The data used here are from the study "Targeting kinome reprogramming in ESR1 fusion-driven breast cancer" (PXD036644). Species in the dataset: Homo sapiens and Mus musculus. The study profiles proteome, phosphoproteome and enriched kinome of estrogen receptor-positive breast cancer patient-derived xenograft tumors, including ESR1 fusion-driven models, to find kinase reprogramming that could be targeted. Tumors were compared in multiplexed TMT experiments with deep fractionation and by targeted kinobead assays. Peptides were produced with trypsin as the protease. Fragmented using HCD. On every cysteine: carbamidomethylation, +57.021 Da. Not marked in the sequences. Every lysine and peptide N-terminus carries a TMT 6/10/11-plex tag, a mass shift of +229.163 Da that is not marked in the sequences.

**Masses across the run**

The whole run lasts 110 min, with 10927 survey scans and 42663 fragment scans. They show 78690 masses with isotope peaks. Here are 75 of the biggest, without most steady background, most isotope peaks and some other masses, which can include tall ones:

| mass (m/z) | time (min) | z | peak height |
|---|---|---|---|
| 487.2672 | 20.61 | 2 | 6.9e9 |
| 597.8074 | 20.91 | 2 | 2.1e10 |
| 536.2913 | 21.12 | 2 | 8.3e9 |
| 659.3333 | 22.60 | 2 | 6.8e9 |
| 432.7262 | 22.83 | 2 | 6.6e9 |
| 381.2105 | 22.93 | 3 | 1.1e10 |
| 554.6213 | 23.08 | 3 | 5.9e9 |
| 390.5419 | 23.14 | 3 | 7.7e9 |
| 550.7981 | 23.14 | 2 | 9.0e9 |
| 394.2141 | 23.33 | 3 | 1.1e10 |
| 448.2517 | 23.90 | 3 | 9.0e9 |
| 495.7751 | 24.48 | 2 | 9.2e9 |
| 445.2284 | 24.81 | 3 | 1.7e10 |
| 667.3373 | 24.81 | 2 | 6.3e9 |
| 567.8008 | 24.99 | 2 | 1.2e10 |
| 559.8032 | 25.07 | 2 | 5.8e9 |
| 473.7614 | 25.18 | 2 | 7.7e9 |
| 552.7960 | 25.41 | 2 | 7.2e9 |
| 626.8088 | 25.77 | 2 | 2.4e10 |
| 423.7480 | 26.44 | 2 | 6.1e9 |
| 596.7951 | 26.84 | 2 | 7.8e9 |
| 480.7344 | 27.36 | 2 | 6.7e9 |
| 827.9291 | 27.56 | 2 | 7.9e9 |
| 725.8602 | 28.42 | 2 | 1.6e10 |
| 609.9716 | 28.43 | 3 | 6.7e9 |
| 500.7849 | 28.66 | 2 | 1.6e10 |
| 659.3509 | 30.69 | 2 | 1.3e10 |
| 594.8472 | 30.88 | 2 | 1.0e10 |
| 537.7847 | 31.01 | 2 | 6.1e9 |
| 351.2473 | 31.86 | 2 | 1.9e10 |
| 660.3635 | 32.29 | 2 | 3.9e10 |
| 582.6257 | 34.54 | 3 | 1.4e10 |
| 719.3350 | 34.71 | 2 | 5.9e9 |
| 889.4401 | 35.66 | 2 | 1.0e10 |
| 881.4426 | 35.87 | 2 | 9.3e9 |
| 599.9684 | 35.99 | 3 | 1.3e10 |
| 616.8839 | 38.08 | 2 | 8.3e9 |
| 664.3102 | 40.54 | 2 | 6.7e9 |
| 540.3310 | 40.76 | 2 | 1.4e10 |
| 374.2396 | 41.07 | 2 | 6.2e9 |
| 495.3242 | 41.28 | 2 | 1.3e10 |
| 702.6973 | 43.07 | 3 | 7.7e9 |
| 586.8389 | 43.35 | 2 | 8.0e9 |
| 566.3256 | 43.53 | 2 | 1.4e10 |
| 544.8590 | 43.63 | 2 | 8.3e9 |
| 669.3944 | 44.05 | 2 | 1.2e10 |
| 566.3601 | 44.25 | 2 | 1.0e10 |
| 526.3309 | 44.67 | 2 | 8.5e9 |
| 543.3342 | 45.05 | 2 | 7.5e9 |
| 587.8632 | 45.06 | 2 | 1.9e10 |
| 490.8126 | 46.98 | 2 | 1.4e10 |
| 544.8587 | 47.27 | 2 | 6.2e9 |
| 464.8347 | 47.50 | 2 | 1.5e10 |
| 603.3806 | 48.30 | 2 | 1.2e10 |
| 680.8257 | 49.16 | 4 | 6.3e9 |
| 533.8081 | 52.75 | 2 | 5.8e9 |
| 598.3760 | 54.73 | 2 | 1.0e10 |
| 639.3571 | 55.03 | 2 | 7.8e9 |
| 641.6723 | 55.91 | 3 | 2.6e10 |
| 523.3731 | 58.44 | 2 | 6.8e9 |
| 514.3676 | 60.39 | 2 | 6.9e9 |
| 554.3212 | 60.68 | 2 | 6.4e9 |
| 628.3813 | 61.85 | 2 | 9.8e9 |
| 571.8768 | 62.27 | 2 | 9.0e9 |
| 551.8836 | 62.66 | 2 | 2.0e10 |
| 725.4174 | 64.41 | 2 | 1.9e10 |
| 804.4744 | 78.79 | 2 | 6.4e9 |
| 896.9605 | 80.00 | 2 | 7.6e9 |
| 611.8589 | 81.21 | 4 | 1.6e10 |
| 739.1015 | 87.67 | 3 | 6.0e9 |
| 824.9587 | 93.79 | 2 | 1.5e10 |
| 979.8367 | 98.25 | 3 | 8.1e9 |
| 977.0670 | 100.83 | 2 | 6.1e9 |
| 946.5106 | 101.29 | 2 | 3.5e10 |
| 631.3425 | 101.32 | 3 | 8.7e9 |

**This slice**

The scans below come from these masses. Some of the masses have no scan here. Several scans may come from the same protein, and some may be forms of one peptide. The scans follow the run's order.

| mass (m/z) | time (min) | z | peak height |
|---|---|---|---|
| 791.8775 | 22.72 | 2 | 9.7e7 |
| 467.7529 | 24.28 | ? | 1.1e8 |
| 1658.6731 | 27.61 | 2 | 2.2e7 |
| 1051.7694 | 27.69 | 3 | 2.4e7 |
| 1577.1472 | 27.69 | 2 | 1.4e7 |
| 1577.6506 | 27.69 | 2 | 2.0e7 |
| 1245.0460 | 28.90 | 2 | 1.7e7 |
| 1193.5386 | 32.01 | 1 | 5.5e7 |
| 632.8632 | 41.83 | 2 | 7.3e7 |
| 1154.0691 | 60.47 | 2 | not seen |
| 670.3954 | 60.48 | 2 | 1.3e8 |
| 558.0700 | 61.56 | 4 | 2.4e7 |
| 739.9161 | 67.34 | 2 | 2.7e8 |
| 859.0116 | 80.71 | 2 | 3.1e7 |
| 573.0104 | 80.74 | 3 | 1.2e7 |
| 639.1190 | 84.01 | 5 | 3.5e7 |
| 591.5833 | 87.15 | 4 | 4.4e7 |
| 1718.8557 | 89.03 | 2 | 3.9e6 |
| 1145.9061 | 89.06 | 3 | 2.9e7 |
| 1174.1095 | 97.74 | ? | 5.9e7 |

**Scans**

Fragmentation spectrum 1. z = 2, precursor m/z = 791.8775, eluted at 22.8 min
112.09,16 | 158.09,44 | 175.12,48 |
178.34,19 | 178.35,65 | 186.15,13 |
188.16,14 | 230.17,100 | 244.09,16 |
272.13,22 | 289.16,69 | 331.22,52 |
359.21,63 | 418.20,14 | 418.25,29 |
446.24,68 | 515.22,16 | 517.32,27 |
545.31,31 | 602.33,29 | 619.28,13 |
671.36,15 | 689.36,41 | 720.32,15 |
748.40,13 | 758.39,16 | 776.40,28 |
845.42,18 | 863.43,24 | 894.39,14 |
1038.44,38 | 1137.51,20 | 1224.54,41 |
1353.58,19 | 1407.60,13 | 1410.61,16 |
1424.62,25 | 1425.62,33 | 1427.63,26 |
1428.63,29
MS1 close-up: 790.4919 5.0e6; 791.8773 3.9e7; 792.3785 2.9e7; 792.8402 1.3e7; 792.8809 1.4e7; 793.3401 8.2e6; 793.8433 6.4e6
Best candidate: ESVGSSSTSNEGGR (0.99)
Source protein: OTU domain-containing protein 7B (OTUD7B, Q6GQQ9)
Annotated peaks:
112.09,16 (immonium R-NH3) | 158.09,44 (y1-NH3) | 175.12,48 (y1) |
178.34,19 (?) | 178.35,65 (?) | 186.15,13 (?) |
188.16,14 (?) | 230.17,100 (cleaved tag) | 244.09,16 (int. NE) |
272.13,22 (y3-NH3) | 289.16,69 (y3) | 331.22,52 (a1) |
359.21,63 (b1) | 418.20,14 (y4) | 418.25,29 (a2) |
446.24,68 (b2) | 515.22,16 (y5-NH3) | 517.32,27 (a3) |
545.31,31 (b3) | 602.33,29 (b4) | 619.28,13 (y6) |
671.36,15 (b5-H2O) | 689.36,41 (b5) | 720.32,15 (y7) |
748.40,13 (a6) | 758.39,16 (b6-H2O) | 776.40,28 (b6) |
845.42,18 (b7-H2O) | 863.43,24 (b7) | 894.39,14 (y9) |
1038.44,38 (y11) | 1137.51,20 (y12) | 1224.54,41 (y13) |
1353.58,19 (?) | 1407.60,13 (?) | 1410.61,16 (?) |
1424.62,25 (?) | 1425.62,33 (?) | 1427.63,26 (?) |
1428.63,29 (?)

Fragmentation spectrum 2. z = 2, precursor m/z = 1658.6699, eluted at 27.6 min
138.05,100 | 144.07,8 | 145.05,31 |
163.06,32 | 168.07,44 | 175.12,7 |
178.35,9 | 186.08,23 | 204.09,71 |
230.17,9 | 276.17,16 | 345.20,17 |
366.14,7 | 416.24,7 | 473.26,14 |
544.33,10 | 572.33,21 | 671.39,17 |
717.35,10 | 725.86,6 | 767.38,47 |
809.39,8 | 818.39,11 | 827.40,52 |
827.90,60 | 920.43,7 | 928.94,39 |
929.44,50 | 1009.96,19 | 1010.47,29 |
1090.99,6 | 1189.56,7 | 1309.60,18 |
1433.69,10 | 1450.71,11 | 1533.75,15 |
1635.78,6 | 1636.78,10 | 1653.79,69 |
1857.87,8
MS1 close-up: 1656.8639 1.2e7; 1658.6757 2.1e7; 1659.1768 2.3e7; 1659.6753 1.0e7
Best candidate: DAGVVCTN(HexNAc2Hex9)ETR via the M+1 peak (0.90)
Source protein: Galectin-3-binding protein (LGALS3BP, Q08380)
Annotated peaks:
138.05,100 (ox HexNAc fragment) | 144.07,8 (ox HexNAc fragment) | 145.05,31 (?) |
163.06,32 (?) | 168.07,44 (ox HexNAc-2H2O) | 175.12,7 (y1) |
178.35,9 (?) | 186.08,23 (ox HexNAc-H2O) | 204.09,71 (ox HexNAc) |
230.17,9 (cleaved tag) | 276.17,16 (y2) | 345.20,17 (b1) |
366.14,7 (ox HexHexNAc) | 416.24,7 (b2) | 473.26,14 (b3) |
544.33,10 (a4) | 572.33,21 (b4) | 671.39,17 (b5) |
717.35,10 (?) | 725.86,6 (Y0^2+) | 767.38,47 (?) |
809.39,8 (?) | 818.39,11 (?) | 827.40,52 (Y1^2+) |
827.90,60 (Y1^2+ 13C) | 920.43,7 (?) | 928.94,39 (Y2^2+) |
929.44,50 (Y2^2+ 13C) | 1009.96,19 (Y3^2+) | 1010.47,29 (Y3^2+ 13C) |
1090.99,6 (Y4^2+) | 1189.56,7 (?) | 1309.60,18 (?) |
1433.69,10 (?) | 1450.71,11 (Y0) | 1533.75,15 (?) |
1635.78,6 (?) | 1636.78,10 (?) | 1653.79,69 (Y1) |
1857.87,8 (?)

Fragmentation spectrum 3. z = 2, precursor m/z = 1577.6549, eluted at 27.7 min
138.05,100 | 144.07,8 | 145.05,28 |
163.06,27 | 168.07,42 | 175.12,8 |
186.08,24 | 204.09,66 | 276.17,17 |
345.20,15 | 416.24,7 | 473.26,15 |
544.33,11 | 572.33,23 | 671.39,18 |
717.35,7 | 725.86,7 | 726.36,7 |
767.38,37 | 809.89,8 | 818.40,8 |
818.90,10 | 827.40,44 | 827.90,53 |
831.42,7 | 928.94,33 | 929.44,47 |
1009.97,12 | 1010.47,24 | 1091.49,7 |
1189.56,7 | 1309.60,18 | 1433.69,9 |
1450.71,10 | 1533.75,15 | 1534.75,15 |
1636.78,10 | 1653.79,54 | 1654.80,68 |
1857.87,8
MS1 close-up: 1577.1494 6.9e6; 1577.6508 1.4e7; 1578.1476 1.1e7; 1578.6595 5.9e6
Best candidate: DAGVVCTN(HexNAc2Hex8)ETR via the M+1 peak (0.90)
Source protein: Galectin-3-binding protein (LGALS3BP, Q08380)
Annotated peaks:
138.05,100 (ox HexNAc fragment) | 144.07,8 (ox HexNAc fragment) | 145.05,28 (?) |
163.06,27 (?) | 168.07,42 (ox HexNAc-2H2O) | 175.12,8 (y1) |
186.08,24 (ox HexNAc-H2O) | 204.09,66 (ox HexNAc) | 276.17,17 (y2) |
345.20,15 (b1) | 416.24,7 (b2) | 473.26,15 (b3) |
544.33,11 (a4) | 572.33,23 (b4) | 671.39,18 (b5) |
717.35,7 (?) | 725.86,7 (Y0^2+) | 726.36,7 (Y0^2+ 13C) |
767.38,37 (?) | 809.89,8 (?) | 818.40,8 (?) |
818.90,10 (?) | 827.40,44 (Y1^2+) | 827.90,53 (Y1^2+ 13C) |
831.42,7 (b6) | 928.94,33 (Y2^2+) | 929.44,47 (Y2^2+ 13C) |
1009.97,12 (Y3^2+) | 1010.47,24 (Y3^2+ 13C) | 1091.49,7 (?) |
1189.56,7 (?) | 1309.60,18 (?) | 1433.69,9 (?) |
1450.71,10 (Y0) | 1533.75,15 (?) | 1534.75,15 (?) |
1636.78,10 (?) | 1653.79,54 (Y1) | 1654.80,68 (Y1 13C) |
1857.87,8 (?)

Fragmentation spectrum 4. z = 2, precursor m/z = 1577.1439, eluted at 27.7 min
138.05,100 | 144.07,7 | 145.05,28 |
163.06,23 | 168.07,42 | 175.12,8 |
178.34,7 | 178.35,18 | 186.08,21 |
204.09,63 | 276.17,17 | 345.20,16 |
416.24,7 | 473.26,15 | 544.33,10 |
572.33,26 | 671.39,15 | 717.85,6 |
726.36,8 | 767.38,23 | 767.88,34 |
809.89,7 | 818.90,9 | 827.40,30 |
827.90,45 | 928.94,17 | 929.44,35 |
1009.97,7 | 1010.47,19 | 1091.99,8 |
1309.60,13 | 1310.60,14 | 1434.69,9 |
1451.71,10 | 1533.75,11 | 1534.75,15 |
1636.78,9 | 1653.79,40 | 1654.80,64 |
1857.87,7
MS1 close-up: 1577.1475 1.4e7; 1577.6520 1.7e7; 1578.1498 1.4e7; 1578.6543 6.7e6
Best candidate: DAGVVCTN(HexNAc2Hex8)ETR (0.90)
Source protein: Galectin-3-binding protein (LGALS3BP, Q08380)
Annotated peaks:
138.05,100 (ox HexNAc fragment) | 144.07,7 (ox HexNAc fragment) | 145.05,28 (?) |
163.06,23 (?) | 168.07,42 (ox HexNAc-2H2O) | 175.12,8 (y1) |
178.34,7 (?) | 178.35,18 (?) | 186.08,21 (ox HexNAc-H2O) |
204.09,63 (ox HexNAc) | 276.17,17 (y2) | 345.20,16 (b1) |
416.24,7 (b2) | 473.26,15 (b3) | 544.33,10 (a4) |
572.33,26 (b4) | 671.39,15 (b5) | 717.85,6 (?) |
726.36,8 (?) | 767.38,23 (?) | 767.88,34 (?) |
809.89,7 (?) | 818.90,9 (?) | 827.40,30 (Y1^2+) |
827.90,45 (Y1^2+ 13C) | 928.94,17 (Y2^2+) | 929.44,35 (Y2^2+ 13C) |
1009.97,7 (Y3^2+) | 1010.47,19 (?) | 1091.99,8 (?) |
1309.60,13 (?) | 1310.60,14 (?) | 1434.69,9 (?) |
1451.71,10 (?) | 1533.75,11 (?) | 1534.75,15 (?) |
1636.78,9 (?) | 1653.79,40 (Y1) | 1654.80,64 (Y1 13C) |
1857.87,7 (?)

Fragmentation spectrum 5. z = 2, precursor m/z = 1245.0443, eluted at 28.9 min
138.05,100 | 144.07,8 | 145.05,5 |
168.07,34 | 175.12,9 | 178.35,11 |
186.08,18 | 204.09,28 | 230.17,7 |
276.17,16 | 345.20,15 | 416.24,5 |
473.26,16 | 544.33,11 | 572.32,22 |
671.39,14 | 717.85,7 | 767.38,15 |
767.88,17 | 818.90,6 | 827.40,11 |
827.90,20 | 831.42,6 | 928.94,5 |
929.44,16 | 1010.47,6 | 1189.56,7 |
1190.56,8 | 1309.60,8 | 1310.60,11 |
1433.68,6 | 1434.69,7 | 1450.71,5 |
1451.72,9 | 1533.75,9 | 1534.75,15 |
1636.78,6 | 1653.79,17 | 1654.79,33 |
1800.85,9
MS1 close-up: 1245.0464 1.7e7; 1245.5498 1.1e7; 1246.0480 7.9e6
Best candidate: DAGVVCTN(HexNAc2Hex3Fuc1)ETR (0.90)
Source protein: Galectin-3-binding protein (LGALS3BP, Q08380)
Annotated peaks:
138.05,100 (ox HexNAc fragment) | 144.07,8 (ox HexNAc fragment) | 145.05,5 (?) |
168.07,34 (ox HexNAc-2H2O) | 175.12,9 (y1) | 178.35,11 (?) |
186.08,18 (ox HexNAc-H2O) | 204.09,28 (ox HexNAc) | 230.17,7 (cleaved tag) |
276.17,16 (y2) | 345.20,15 (b1) | 416.24,5 (b2) |
473.26,16 (b3) | 544.33,11 (a4) | 572.32,22 (b4) |
671.39,14 (b5) | 717.85,7 (?) | 767.38,15 (?) |
767.88,17 (?) | 818.90,6 (?) | 827.40,11 (Y1^2+) |
827.90,20 (Y1^2+ 13C) | 831.42,6 (b6) | 928.94,5 (Y2^2+) |
929.44,16 (?) | 1010.47,6 (?) | 1189.56,7 (?) |
1190.56,8 (?) | 1309.60,8 (?) | 1310.60,11 (?) |
1433.68,6 (?) | 1434.69,7 (?) | 1450.71,5 (Y0) |
1451.72,9 (?) | 1533.75,9 (?) | 1534.75,15 (?) |
1636.78,6 (?) | 1653.79,17 (Y1) | 1654.79,33 (Y1 13C) |
1800.85,9 (?)

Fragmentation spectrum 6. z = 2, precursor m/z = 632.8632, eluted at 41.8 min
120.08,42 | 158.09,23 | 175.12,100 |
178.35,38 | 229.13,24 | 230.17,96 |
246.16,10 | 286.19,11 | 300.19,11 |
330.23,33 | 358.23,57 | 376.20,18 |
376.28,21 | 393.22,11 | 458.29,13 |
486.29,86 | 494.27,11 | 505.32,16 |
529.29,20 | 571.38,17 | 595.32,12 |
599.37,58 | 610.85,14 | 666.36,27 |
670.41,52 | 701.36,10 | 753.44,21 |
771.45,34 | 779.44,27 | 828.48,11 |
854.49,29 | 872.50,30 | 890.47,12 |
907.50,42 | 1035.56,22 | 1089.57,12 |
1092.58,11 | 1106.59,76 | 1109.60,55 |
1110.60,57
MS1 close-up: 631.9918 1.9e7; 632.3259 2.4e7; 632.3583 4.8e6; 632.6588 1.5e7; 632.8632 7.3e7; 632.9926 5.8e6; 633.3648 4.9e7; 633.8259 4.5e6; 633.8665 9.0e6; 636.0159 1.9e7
Best candidate: QQIATTFAR (0.99)
Source protein: Mitofusin-1 (MFN1, Q8IWA4)
Annotated peaks:
120.08,42 (immonium F) | 158.09,23 (y1-NH3) | 175.12,100 (y1) |
178.35,38 (?) | 229.13,24 (y2-NH3) | 230.17,96 (cleaved tag) |
246.16,10 (y2) | 286.19,11 (?) | 300.19,11 (?) |
330.23,33 (a1) | 358.23,57 (b1) | 376.20,18 (y3-NH3) |
376.28,21 (?) | 393.22,11 (y3) | 458.29,13 (a2) |
486.29,86 (b2) | 494.27,11 (y4) | 505.32,16 (?) |
529.29,20 (?) | 571.38,17 (a3) | 595.32,12 (y5) |
599.37,58 (b3) | 610.85,14 (?) | 666.36,27 (y6) |
670.41,52 (b4) | 701.36,10 (?) | 753.44,21 (b5-H2O) |
771.45,34 (b5) | 779.44,27 (y7) | 828.48,11 (?) |
854.49,29 (b6-H2O) | 872.50,30 (b6) | 890.47,12 (y8-NH3) |
907.50,42 (y8) | 1035.56,22 (?) | 1089.57,12 (?) |
1092.58,11 (?) | 1106.59,76 (?) | 1109.60,55 (?) |
1110.60,57 (?)

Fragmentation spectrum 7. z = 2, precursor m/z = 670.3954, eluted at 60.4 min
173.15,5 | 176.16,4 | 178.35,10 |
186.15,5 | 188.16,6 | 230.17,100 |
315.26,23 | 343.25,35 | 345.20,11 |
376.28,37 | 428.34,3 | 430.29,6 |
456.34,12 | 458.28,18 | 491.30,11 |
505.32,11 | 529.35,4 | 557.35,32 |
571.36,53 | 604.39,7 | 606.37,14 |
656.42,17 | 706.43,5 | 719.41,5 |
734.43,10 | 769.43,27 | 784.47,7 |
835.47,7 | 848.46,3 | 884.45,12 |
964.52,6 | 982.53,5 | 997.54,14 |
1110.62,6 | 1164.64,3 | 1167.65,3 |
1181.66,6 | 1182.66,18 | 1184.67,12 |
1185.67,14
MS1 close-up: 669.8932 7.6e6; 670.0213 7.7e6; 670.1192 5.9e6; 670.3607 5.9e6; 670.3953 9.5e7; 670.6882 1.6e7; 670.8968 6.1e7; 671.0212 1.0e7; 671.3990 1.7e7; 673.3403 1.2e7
Best candidate: LLDYTEK (0.99)
Source protein: Serine/threonine-protein kinase VRK1 (VRK1, Q99986)
Annotated peaks:
173.15,5 (?) | 176.16,4 (?) | 178.35,10 (?) |
186.15,5 (?) | 188.16,6 (?) | 230.17,100 (cleaved tag) |
315.26,23 (a1) | 343.25,35 (b1) | 345.20,11 (?) |
376.28,37 (y1) | 428.34,3 (a2) | 430.29,6 (?) |
456.34,12 (b2) | 458.28,18 (?) | 491.30,11 (?) |
505.32,11 (y2) | 529.35,4 (?) | 557.35,32 (?) |
571.36,53 (b3) | 604.39,7 (?) | 606.37,14 (y3) |
656.42,17 (?) | 706.43,5 (a4) | 719.41,5 (?) |
734.43,10 (b4) | 769.43,27 (y4) | 784.47,7 (?) |
835.47,7 (b5) | 848.46,3 (?) | 884.45,12 (y5) |
964.52,6 (b6) | 982.53,5 (?) | 997.54,14 (y6) |
1110.62,6 (?) | 1164.64,3 (?) | 1167.65,3 (?) |
1181.66,6 (?) | 1182.66,18 (?) | 1184.67,12 (?) |
1185.67,14 (?)

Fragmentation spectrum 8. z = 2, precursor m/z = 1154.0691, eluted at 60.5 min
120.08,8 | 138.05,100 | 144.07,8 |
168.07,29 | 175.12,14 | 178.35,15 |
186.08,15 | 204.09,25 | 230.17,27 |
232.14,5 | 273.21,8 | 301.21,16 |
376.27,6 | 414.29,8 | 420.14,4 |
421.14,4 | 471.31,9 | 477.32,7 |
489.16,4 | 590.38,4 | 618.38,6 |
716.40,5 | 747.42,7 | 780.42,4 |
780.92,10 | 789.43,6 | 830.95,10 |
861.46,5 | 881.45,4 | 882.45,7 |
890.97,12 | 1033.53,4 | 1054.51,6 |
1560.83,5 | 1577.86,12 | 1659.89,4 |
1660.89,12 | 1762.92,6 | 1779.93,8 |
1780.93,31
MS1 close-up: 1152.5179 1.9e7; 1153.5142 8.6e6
Best candidate: none found

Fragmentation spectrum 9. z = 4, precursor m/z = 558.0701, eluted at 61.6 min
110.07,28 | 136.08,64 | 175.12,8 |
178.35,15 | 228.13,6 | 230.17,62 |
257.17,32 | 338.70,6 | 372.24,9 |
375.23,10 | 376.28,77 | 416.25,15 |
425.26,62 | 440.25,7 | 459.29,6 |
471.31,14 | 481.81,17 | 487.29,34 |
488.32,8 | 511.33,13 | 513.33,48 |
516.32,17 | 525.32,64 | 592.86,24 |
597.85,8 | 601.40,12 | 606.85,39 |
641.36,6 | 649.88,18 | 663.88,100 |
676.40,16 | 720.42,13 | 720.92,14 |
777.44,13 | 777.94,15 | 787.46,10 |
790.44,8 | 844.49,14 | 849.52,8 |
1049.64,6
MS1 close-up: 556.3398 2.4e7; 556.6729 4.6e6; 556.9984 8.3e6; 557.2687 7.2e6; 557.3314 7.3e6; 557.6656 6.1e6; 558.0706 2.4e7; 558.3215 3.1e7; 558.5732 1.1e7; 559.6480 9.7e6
Best candidate: KFDLSYNLNYHK (0.99)
Source protein: Mitofusin-1 (MFN1, Q8IWA4)
Annotated peaks:
110.07,28 (immonium H) | 136.08,64 (immonium Y) | 175.12,8 (?) |
178.35,15 (?) | 228.13,6 (int. NL) | 230.17,62 (cleaved tag) |
257.17,32 (y2^2+) | 338.70,6 (y3^2+) | 372.24,9 (?) |
375.23,10 (?) | 376.28,77 (y1) | 416.25,15 (?) |
425.26,62 (b3^2+) | 440.25,7 (?) | 459.29,6 (?) |
471.31,14 (?) | 481.81,17 (b4^2+) | 487.29,34 (?) |
488.32,8 (?) | 511.33,13 (?) | 513.33,48 (y2) |
516.32,17 (b5-H2O^2+) | 525.32,64 (b5^2+) | 592.86,24 (?) |
597.85,8 (b6-H2O^2+) | 601.40,12 (?) | 606.85,39 (b6^2+) |
641.36,6 (?) | 649.88,18 (?) | 663.88,100 (b7^2+) |
676.40,16 (y3) | 720.42,13 (b8^2+) | 720.92,14 (b8^2+ 13C) |
777.44,13 (b9^2+) | 777.94,15 (b9^2+ 13C) | 787.46,10 (?) |
790.44,8 (y4) | 844.49,14 (?) | 849.52,8 (b3) |
1049.64,6 (b5)

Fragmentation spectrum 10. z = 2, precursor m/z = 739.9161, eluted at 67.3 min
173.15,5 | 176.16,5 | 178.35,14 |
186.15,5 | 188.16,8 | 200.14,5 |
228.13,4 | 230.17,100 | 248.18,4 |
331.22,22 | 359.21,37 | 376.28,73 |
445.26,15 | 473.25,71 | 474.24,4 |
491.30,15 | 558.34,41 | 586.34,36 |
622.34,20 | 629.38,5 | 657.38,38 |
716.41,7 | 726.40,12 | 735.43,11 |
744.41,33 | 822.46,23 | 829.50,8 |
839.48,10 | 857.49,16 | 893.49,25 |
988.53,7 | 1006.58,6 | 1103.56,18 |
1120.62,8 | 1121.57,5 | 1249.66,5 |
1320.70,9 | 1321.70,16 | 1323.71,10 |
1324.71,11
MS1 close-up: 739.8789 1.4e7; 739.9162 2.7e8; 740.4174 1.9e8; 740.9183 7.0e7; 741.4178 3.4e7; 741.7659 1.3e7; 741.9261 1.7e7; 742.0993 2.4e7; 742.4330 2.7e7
Best candidate: ENIASLMDK (0.99)
Source protein: Serine/threonine-protein kinase VRK1 (VRK1, Q99986)
Annotated peaks:
173.15,5 (?) | 176.16,5 (?) | 178.35,14 (?) |
186.15,5 (?) | 188.16,8 (?) | 200.14,5 (int. NI-CO) |
228.13,4 (int. NI) | 230.17,100 (cleaved tag) | 248.18,4 (?) |
331.22,22 (a1) | 359.21,37 (b1) | 376.28,73 (y1) |
445.26,15 (a2) | 473.25,71 (b2) | 474.24,4 (?) |
491.30,15 (y2) | 558.34,41 (a3) | 586.34,36 (b3) |
622.34,20 (y3) | 629.38,5 (a4) | 657.38,38 (b4) |
716.41,7 (a5) | 726.40,12 (b5-H2O) | 735.43,11 (y4) |
744.41,33 (b5) | 822.46,23 (y5) | 829.50,8 (a6) |
839.48,10 (b6-H2O) | 857.49,16 (b6) | 893.49,25 (y6) |
988.53,7 (b7) | 1006.58,6 (y7) | 1103.56,18 (b8) |
1120.62,8 (y8) | 1121.57,5 (?) | 1249.66,5 (?) |
1320.70,9 (?) | 1321.70,16 (?) | 1323.71,10 (?) |
1324.71,11 (?)

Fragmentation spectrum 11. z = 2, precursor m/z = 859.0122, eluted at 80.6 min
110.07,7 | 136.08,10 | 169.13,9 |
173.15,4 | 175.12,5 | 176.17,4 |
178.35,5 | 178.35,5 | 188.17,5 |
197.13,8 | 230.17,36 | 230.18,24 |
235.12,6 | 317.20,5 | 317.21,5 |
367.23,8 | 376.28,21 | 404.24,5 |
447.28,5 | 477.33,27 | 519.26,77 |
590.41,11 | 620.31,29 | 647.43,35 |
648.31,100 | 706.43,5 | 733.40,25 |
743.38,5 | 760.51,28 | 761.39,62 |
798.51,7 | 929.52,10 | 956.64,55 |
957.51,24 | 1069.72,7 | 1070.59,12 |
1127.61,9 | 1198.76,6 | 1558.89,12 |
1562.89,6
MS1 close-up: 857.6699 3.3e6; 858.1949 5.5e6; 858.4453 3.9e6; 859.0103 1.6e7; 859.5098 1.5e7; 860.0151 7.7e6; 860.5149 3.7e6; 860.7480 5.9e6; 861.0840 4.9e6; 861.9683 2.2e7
Best candidate: SSDELPVLGLTK (0.99)
Source protein: Galectin-3-binding protein (LGALS3BP, Q08380)
Annotated peaks:
110.07,7 (?) | 136.08,10 (?) | 169.13,9 (int. PV-CO) |
173.15,4 (?) | 175.12,5 (?) | 176.17,4 (?) |
178.35,5 (?) | 178.35,5 (?) | 188.17,5 (?) |
197.13,8 (int. PV) | 230.17,36 (cleaved tag) | 230.18,24 (?) |
235.12,6 (?) | 317.20,5 (b1) | 317.21,5 (?) |
367.23,8 (int. PVLG) | 376.28,21 (y1) | 404.24,5 (b2) |
447.28,5 (?) | 477.33,27 (y2) | 519.26,77 (b3) |
590.41,11 (y3) | 620.31,29 (a4) | 647.43,35 (y4) |
648.31,100 (b4) | 706.43,5 (?) | 733.40,25 (a5) |
743.38,5 (b5-H2O) | 760.51,28 (y5) | 761.39,62 (b5) |
798.51,7 (?) | 929.52,10 (a7) | 956.64,55 (y7) |
957.51,24 (b7) | 1069.72,7 (y8) | 1070.59,12 (b8) |
1127.61,9 (b9) | 1198.76,6 (y9) | 1558.89,12 (?) |
1562.89,6 (?)

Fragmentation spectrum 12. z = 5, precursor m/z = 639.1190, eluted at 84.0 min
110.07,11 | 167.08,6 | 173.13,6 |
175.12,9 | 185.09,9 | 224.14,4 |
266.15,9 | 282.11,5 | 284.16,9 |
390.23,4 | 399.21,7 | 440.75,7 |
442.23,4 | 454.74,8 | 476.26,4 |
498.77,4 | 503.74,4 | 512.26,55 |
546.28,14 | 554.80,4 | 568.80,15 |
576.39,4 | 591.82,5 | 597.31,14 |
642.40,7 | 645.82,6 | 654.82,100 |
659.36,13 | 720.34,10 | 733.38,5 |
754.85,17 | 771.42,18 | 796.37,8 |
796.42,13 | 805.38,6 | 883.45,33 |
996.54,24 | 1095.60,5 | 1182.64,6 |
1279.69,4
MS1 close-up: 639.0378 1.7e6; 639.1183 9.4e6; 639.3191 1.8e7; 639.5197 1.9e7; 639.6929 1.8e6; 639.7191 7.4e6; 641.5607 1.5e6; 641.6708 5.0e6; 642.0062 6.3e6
Best candidate: IAQNDHDLGDMSTVADPSVISHLFSHR (0.99)
Source protein: Acetyl-coenzyme A synthetase, cytoplasmic (ACSS2, Q9NR19)
Annotated peaks:
110.07,11 (immonium H) | 167.08,6 (int. PS-H2O) | 173.13,6 (?) |
175.12,9 (y1) | 185.09,9 (int. PS) | 224.14,4 (?) |
266.15,9 (int. PSV-H2O) | 282.11,5 (?) | 284.16,9 (int. PSV) |
390.23,4 (?) | 399.21,7 (y3) | 440.75,7 (?) |
442.23,4 (y7^2+) | 454.74,8 (b6^2+) | 476.26,4 (?) |
498.77,4 (y8^2+) | 503.74,4 (b7-NH3^2+) | 512.26,55 (b7^2+) |
546.28,14 (y4) | 554.80,4 (?) | 568.80,15 (b8^2+) |
576.39,4 (?) | 591.82,5 (y10^2+) | 597.31,14 (b9^2+) |
642.40,7 (?) | 645.82,6 (b10-H2O^2+) | 654.82,100 (b10^2+) |
659.36,13 (y5) | 720.34,10 (b11^2+) | 733.38,5 (y13^2+) |
754.85,17 (b12-H2O^2+) | 771.42,18 (b5) | 796.37,8 (?) |
796.42,13 (y6) | 805.38,6 (b13-H2O^2+) | 883.45,33 (y7) |
996.54,24 (y8) | 1095.60,5 (y9) | 1182.64,6 (y10) |
1279.69,4 (y11)

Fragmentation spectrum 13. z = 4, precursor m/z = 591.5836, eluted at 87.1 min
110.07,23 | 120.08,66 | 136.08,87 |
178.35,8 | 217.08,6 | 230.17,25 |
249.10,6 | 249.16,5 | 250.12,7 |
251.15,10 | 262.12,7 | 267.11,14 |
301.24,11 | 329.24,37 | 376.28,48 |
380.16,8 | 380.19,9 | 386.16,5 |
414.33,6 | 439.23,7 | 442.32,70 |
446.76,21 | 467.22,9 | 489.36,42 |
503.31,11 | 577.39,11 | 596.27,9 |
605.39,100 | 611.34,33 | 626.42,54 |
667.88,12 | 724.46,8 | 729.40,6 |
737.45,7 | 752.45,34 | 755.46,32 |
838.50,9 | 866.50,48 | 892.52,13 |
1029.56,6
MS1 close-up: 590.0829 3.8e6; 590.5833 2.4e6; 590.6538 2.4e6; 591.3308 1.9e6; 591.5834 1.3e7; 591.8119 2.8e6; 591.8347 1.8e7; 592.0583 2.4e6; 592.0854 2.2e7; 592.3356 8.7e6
Best candidate: VIYFNYLSELHEHLK (0.99)
Source protein: Rho GTPase-activating protein 8 (ARHGAP8, P85298)
Annotated peaks:
110.07,23 (immonium H) | 120.08,66 (immonium F) | 136.08,87 (immonium Y) |
178.35,8 (?) | 217.08,6 (int. SE) | 230.17,25 (cleaved tag) |
249.10,6 (int. HE-H2O) | 249.16,5 (?) | 250.12,7 (?) |
251.15,10 (int. LH) | 262.12,7 (int. FN) | 267.11,14 (int. HE) |
301.24,11 (a1) | 329.24,37 (b1) | 376.28,48 (y1) |
380.16,8 (?) | 380.19,9 (int. ELH) | 386.16,5 (?) |
414.33,6 (a2) | 439.23,7 (?) | 442.32,70 (b2) |
446.76,21 (y5^2+) | 467.22,9 (int. SELH) | 489.36,42 (y2) |
503.31,11 (y6^2+) | 577.39,11 (a3) | 596.27,9 (?) |
605.39,100 (b3) | 611.34,33 (y8^2+) | 626.42,54 (y3) |
667.88,12 (y9^2+) | 724.46,8 (a4) | 729.40,6 (?) |
737.45,7 (y4-H2O) | 752.45,34 (b4) | 755.46,32 (y4) |
838.50,9 (a5) | 866.50,48 (b5) | 892.52,13 (y5) |
1029.56,6 (b6)

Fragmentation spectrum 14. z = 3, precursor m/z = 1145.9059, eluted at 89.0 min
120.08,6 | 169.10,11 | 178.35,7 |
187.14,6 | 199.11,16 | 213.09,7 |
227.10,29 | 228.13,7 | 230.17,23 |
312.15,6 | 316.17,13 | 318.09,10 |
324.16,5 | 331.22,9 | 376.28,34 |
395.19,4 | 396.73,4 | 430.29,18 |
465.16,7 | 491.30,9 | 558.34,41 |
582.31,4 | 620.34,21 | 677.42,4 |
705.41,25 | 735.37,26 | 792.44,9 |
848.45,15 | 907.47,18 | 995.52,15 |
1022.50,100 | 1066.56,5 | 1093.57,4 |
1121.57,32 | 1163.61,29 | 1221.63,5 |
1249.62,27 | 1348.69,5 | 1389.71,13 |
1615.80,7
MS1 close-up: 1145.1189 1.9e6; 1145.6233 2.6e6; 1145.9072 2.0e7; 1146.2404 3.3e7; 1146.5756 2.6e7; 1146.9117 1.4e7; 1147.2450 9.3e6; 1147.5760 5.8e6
Best candidate: TVQFSDDVQVETIEPEPEPAFIDEDK (0.99)
Source protein: Signal transducing adapter molecule 1 (STAM, Q92783)
Annotated peaks:
120.08,6 (immonium F) | 169.10,11 (int. PA) | 178.35,7 (?) |
187.14,6 (?) | 199.11,16 (int. EP-CO) | 213.09,7 (?) |
227.10,29 (int. EP) | 228.13,7 (int. VQ) | 230.17,23 (cleaved tag) |
312.15,6 (?) | 316.17,13 (int. PAF) | 318.09,10 (int. SDD) |
324.16,5 (int. PEP) | 331.22,9 (b1) | 376.28,34 (y1) |
395.19,4 (int. PEPA) | 396.73,4 (?) | 430.29,18 (b2) |
465.16,7 (int. FSDD) | 491.30,9 (y2) | 558.34,41 (b3) |
582.31,4 (y8^2+) | 620.34,21 (y3) | 677.42,4 (a4) |
705.41,25 (b4) | 735.37,26 (y4) | 792.44,9 (b5) |
848.45,15 (y5) | 907.47,18 (b6) | 995.52,15 (y6) |
1022.50,100 (b7) | 1066.56,5 (y7) | 1093.57,4 (a8) |
1121.57,32 (b8) | 1163.61,29 (y8) | 1221.63,5 (a9) |
1249.62,27 (b9) | 1348.69,5 (b10) | 1389.71,13 (y10) |
1615.80,7 (y12)

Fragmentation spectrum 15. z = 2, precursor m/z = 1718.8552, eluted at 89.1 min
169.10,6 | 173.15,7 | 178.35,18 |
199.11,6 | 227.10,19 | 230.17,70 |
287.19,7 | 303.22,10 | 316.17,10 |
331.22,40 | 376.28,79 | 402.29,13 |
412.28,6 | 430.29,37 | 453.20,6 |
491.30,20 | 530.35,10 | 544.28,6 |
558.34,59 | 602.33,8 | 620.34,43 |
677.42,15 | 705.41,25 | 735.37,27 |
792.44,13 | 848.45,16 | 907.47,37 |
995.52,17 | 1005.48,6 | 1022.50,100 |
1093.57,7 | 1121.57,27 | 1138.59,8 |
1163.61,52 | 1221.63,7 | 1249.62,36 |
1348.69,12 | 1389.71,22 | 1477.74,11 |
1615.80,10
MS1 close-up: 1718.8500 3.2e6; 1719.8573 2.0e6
Best candidate: TVQFSDDVQVETIEPEPEPAFIDEDK via the M+1 peak (0.99)
Source protein: Signal transducing adapter molecule 1 (STAM, Q92783)
Annotated peaks:
169.10,6 (int. PA) | 173.15,7 (?) | 178.35,18 (?) |
199.11,6 (int. EP-CO) | 227.10,19 (int. EP) | 230.17,70 (cleaved tag) |
287.19,7 (?) | 303.22,10 (a1) | 316.17,10 (int. PAF) |
331.22,40 (b1) | 376.28,79 (y1) | 402.29,13 (a2) |
412.28,6 (b2-H2O) | 430.29,37 (b2) | 453.20,6 (int. EPEP) |
491.30,20 (y2) | 530.35,10 (a3) | 544.28,6 (int. PAFID) |
558.34,59 (b3) | 602.33,8 (y3-H2O) | 620.34,43 (y3) |
677.42,15 (a4) | 705.41,25 (b4) | 735.37,27 (y4) |
792.44,13 (b5) | 848.45,16 (y5) | 907.47,37 (b6) |
995.52,17 (y6) | 1005.48,6 (b7-NH3) | 1022.50,100 (b7) |
1093.57,7 (a8) | 1121.57,27 (b8) | 1138.59,8 (?) |
1163.61,52 (y8) | 1221.63,7 (a9) | 1249.62,36 (b9) |
1348.69,12 (b10) | 1389.71,22 (y10) | 1477.74,11 (b11) |
1615.80,10 (y12)

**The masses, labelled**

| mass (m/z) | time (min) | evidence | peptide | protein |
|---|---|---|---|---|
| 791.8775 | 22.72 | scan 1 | ESVGSSSTSNEGGR | OTUD7B |
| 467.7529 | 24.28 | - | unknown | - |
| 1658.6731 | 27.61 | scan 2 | DAGVVCTN(HexNAc2Hex9)ETR via the M+1 peak | LGALS3BP |
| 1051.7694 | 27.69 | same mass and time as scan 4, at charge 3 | DAGVVCTN(HexNAc2Hex8)ETR | LGALS3BP |
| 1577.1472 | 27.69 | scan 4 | DAGVVCTN(HexNAc2Hex8)ETR | LGALS3BP |
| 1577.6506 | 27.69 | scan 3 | DAGVVCTN(HexNAc2Hex8)ETR via the M+1 peak | LGALS3BP |
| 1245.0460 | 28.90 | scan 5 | DAGVVCTN(HexNAc2Hex3Fuc1)ETR | LGALS3BP |
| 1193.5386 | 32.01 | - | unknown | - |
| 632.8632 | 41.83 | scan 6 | QQIATTFAR | MFN1 |
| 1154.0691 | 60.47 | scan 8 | unknown | - |
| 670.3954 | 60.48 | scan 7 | LLDYTEK | VRK1 |
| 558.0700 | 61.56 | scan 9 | KFDLSYNLNYHK | MFN1 |
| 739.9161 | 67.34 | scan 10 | ENIASLMDK | VRK1 |
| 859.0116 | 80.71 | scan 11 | SSDELPVLGLTK | LGALS3BP |
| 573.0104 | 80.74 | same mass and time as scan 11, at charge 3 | SSDELPVLGLTK | LGALS3BP |
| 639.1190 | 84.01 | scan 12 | IAQNDHDLGDMSTVADPSVISHLFSHR | ACSS2 |
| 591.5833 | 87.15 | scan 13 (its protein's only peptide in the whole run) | VIYFNYLSELHEHLK | ARHGAP8 (rests on one peptide) |
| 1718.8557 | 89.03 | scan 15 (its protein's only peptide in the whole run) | TVQFSDDVQVETIEPEPEPAFIDEDK via the M+1 peak | STAM (rests on one peptide) |
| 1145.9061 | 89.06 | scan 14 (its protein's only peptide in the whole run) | TVQFSDDVQVETIEPEPEPAFIDEDK | STAM (rests on one peptide) |
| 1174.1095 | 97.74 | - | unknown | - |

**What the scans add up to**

- Scans 2, 3, 4, 5 and 11: 2 peptides of Galectin-3-binding protein (LGALS3BP, Q08380). These scans cover residues 118-128 and 497-508 of its 585 residues.
- Scans 6 and 9: 2 peptides of Mitofusin-1 (MFN1, Q8IWA4). These scans cover residues 500-511 and 671-679 of its 741 residues.
- Scans 7 and 10: 2 peptides of Serine/threonine-protein kinase VRK1 (VRK1, Q99986). These scans cover residues 280-288 and 308-314 of its 396 residues.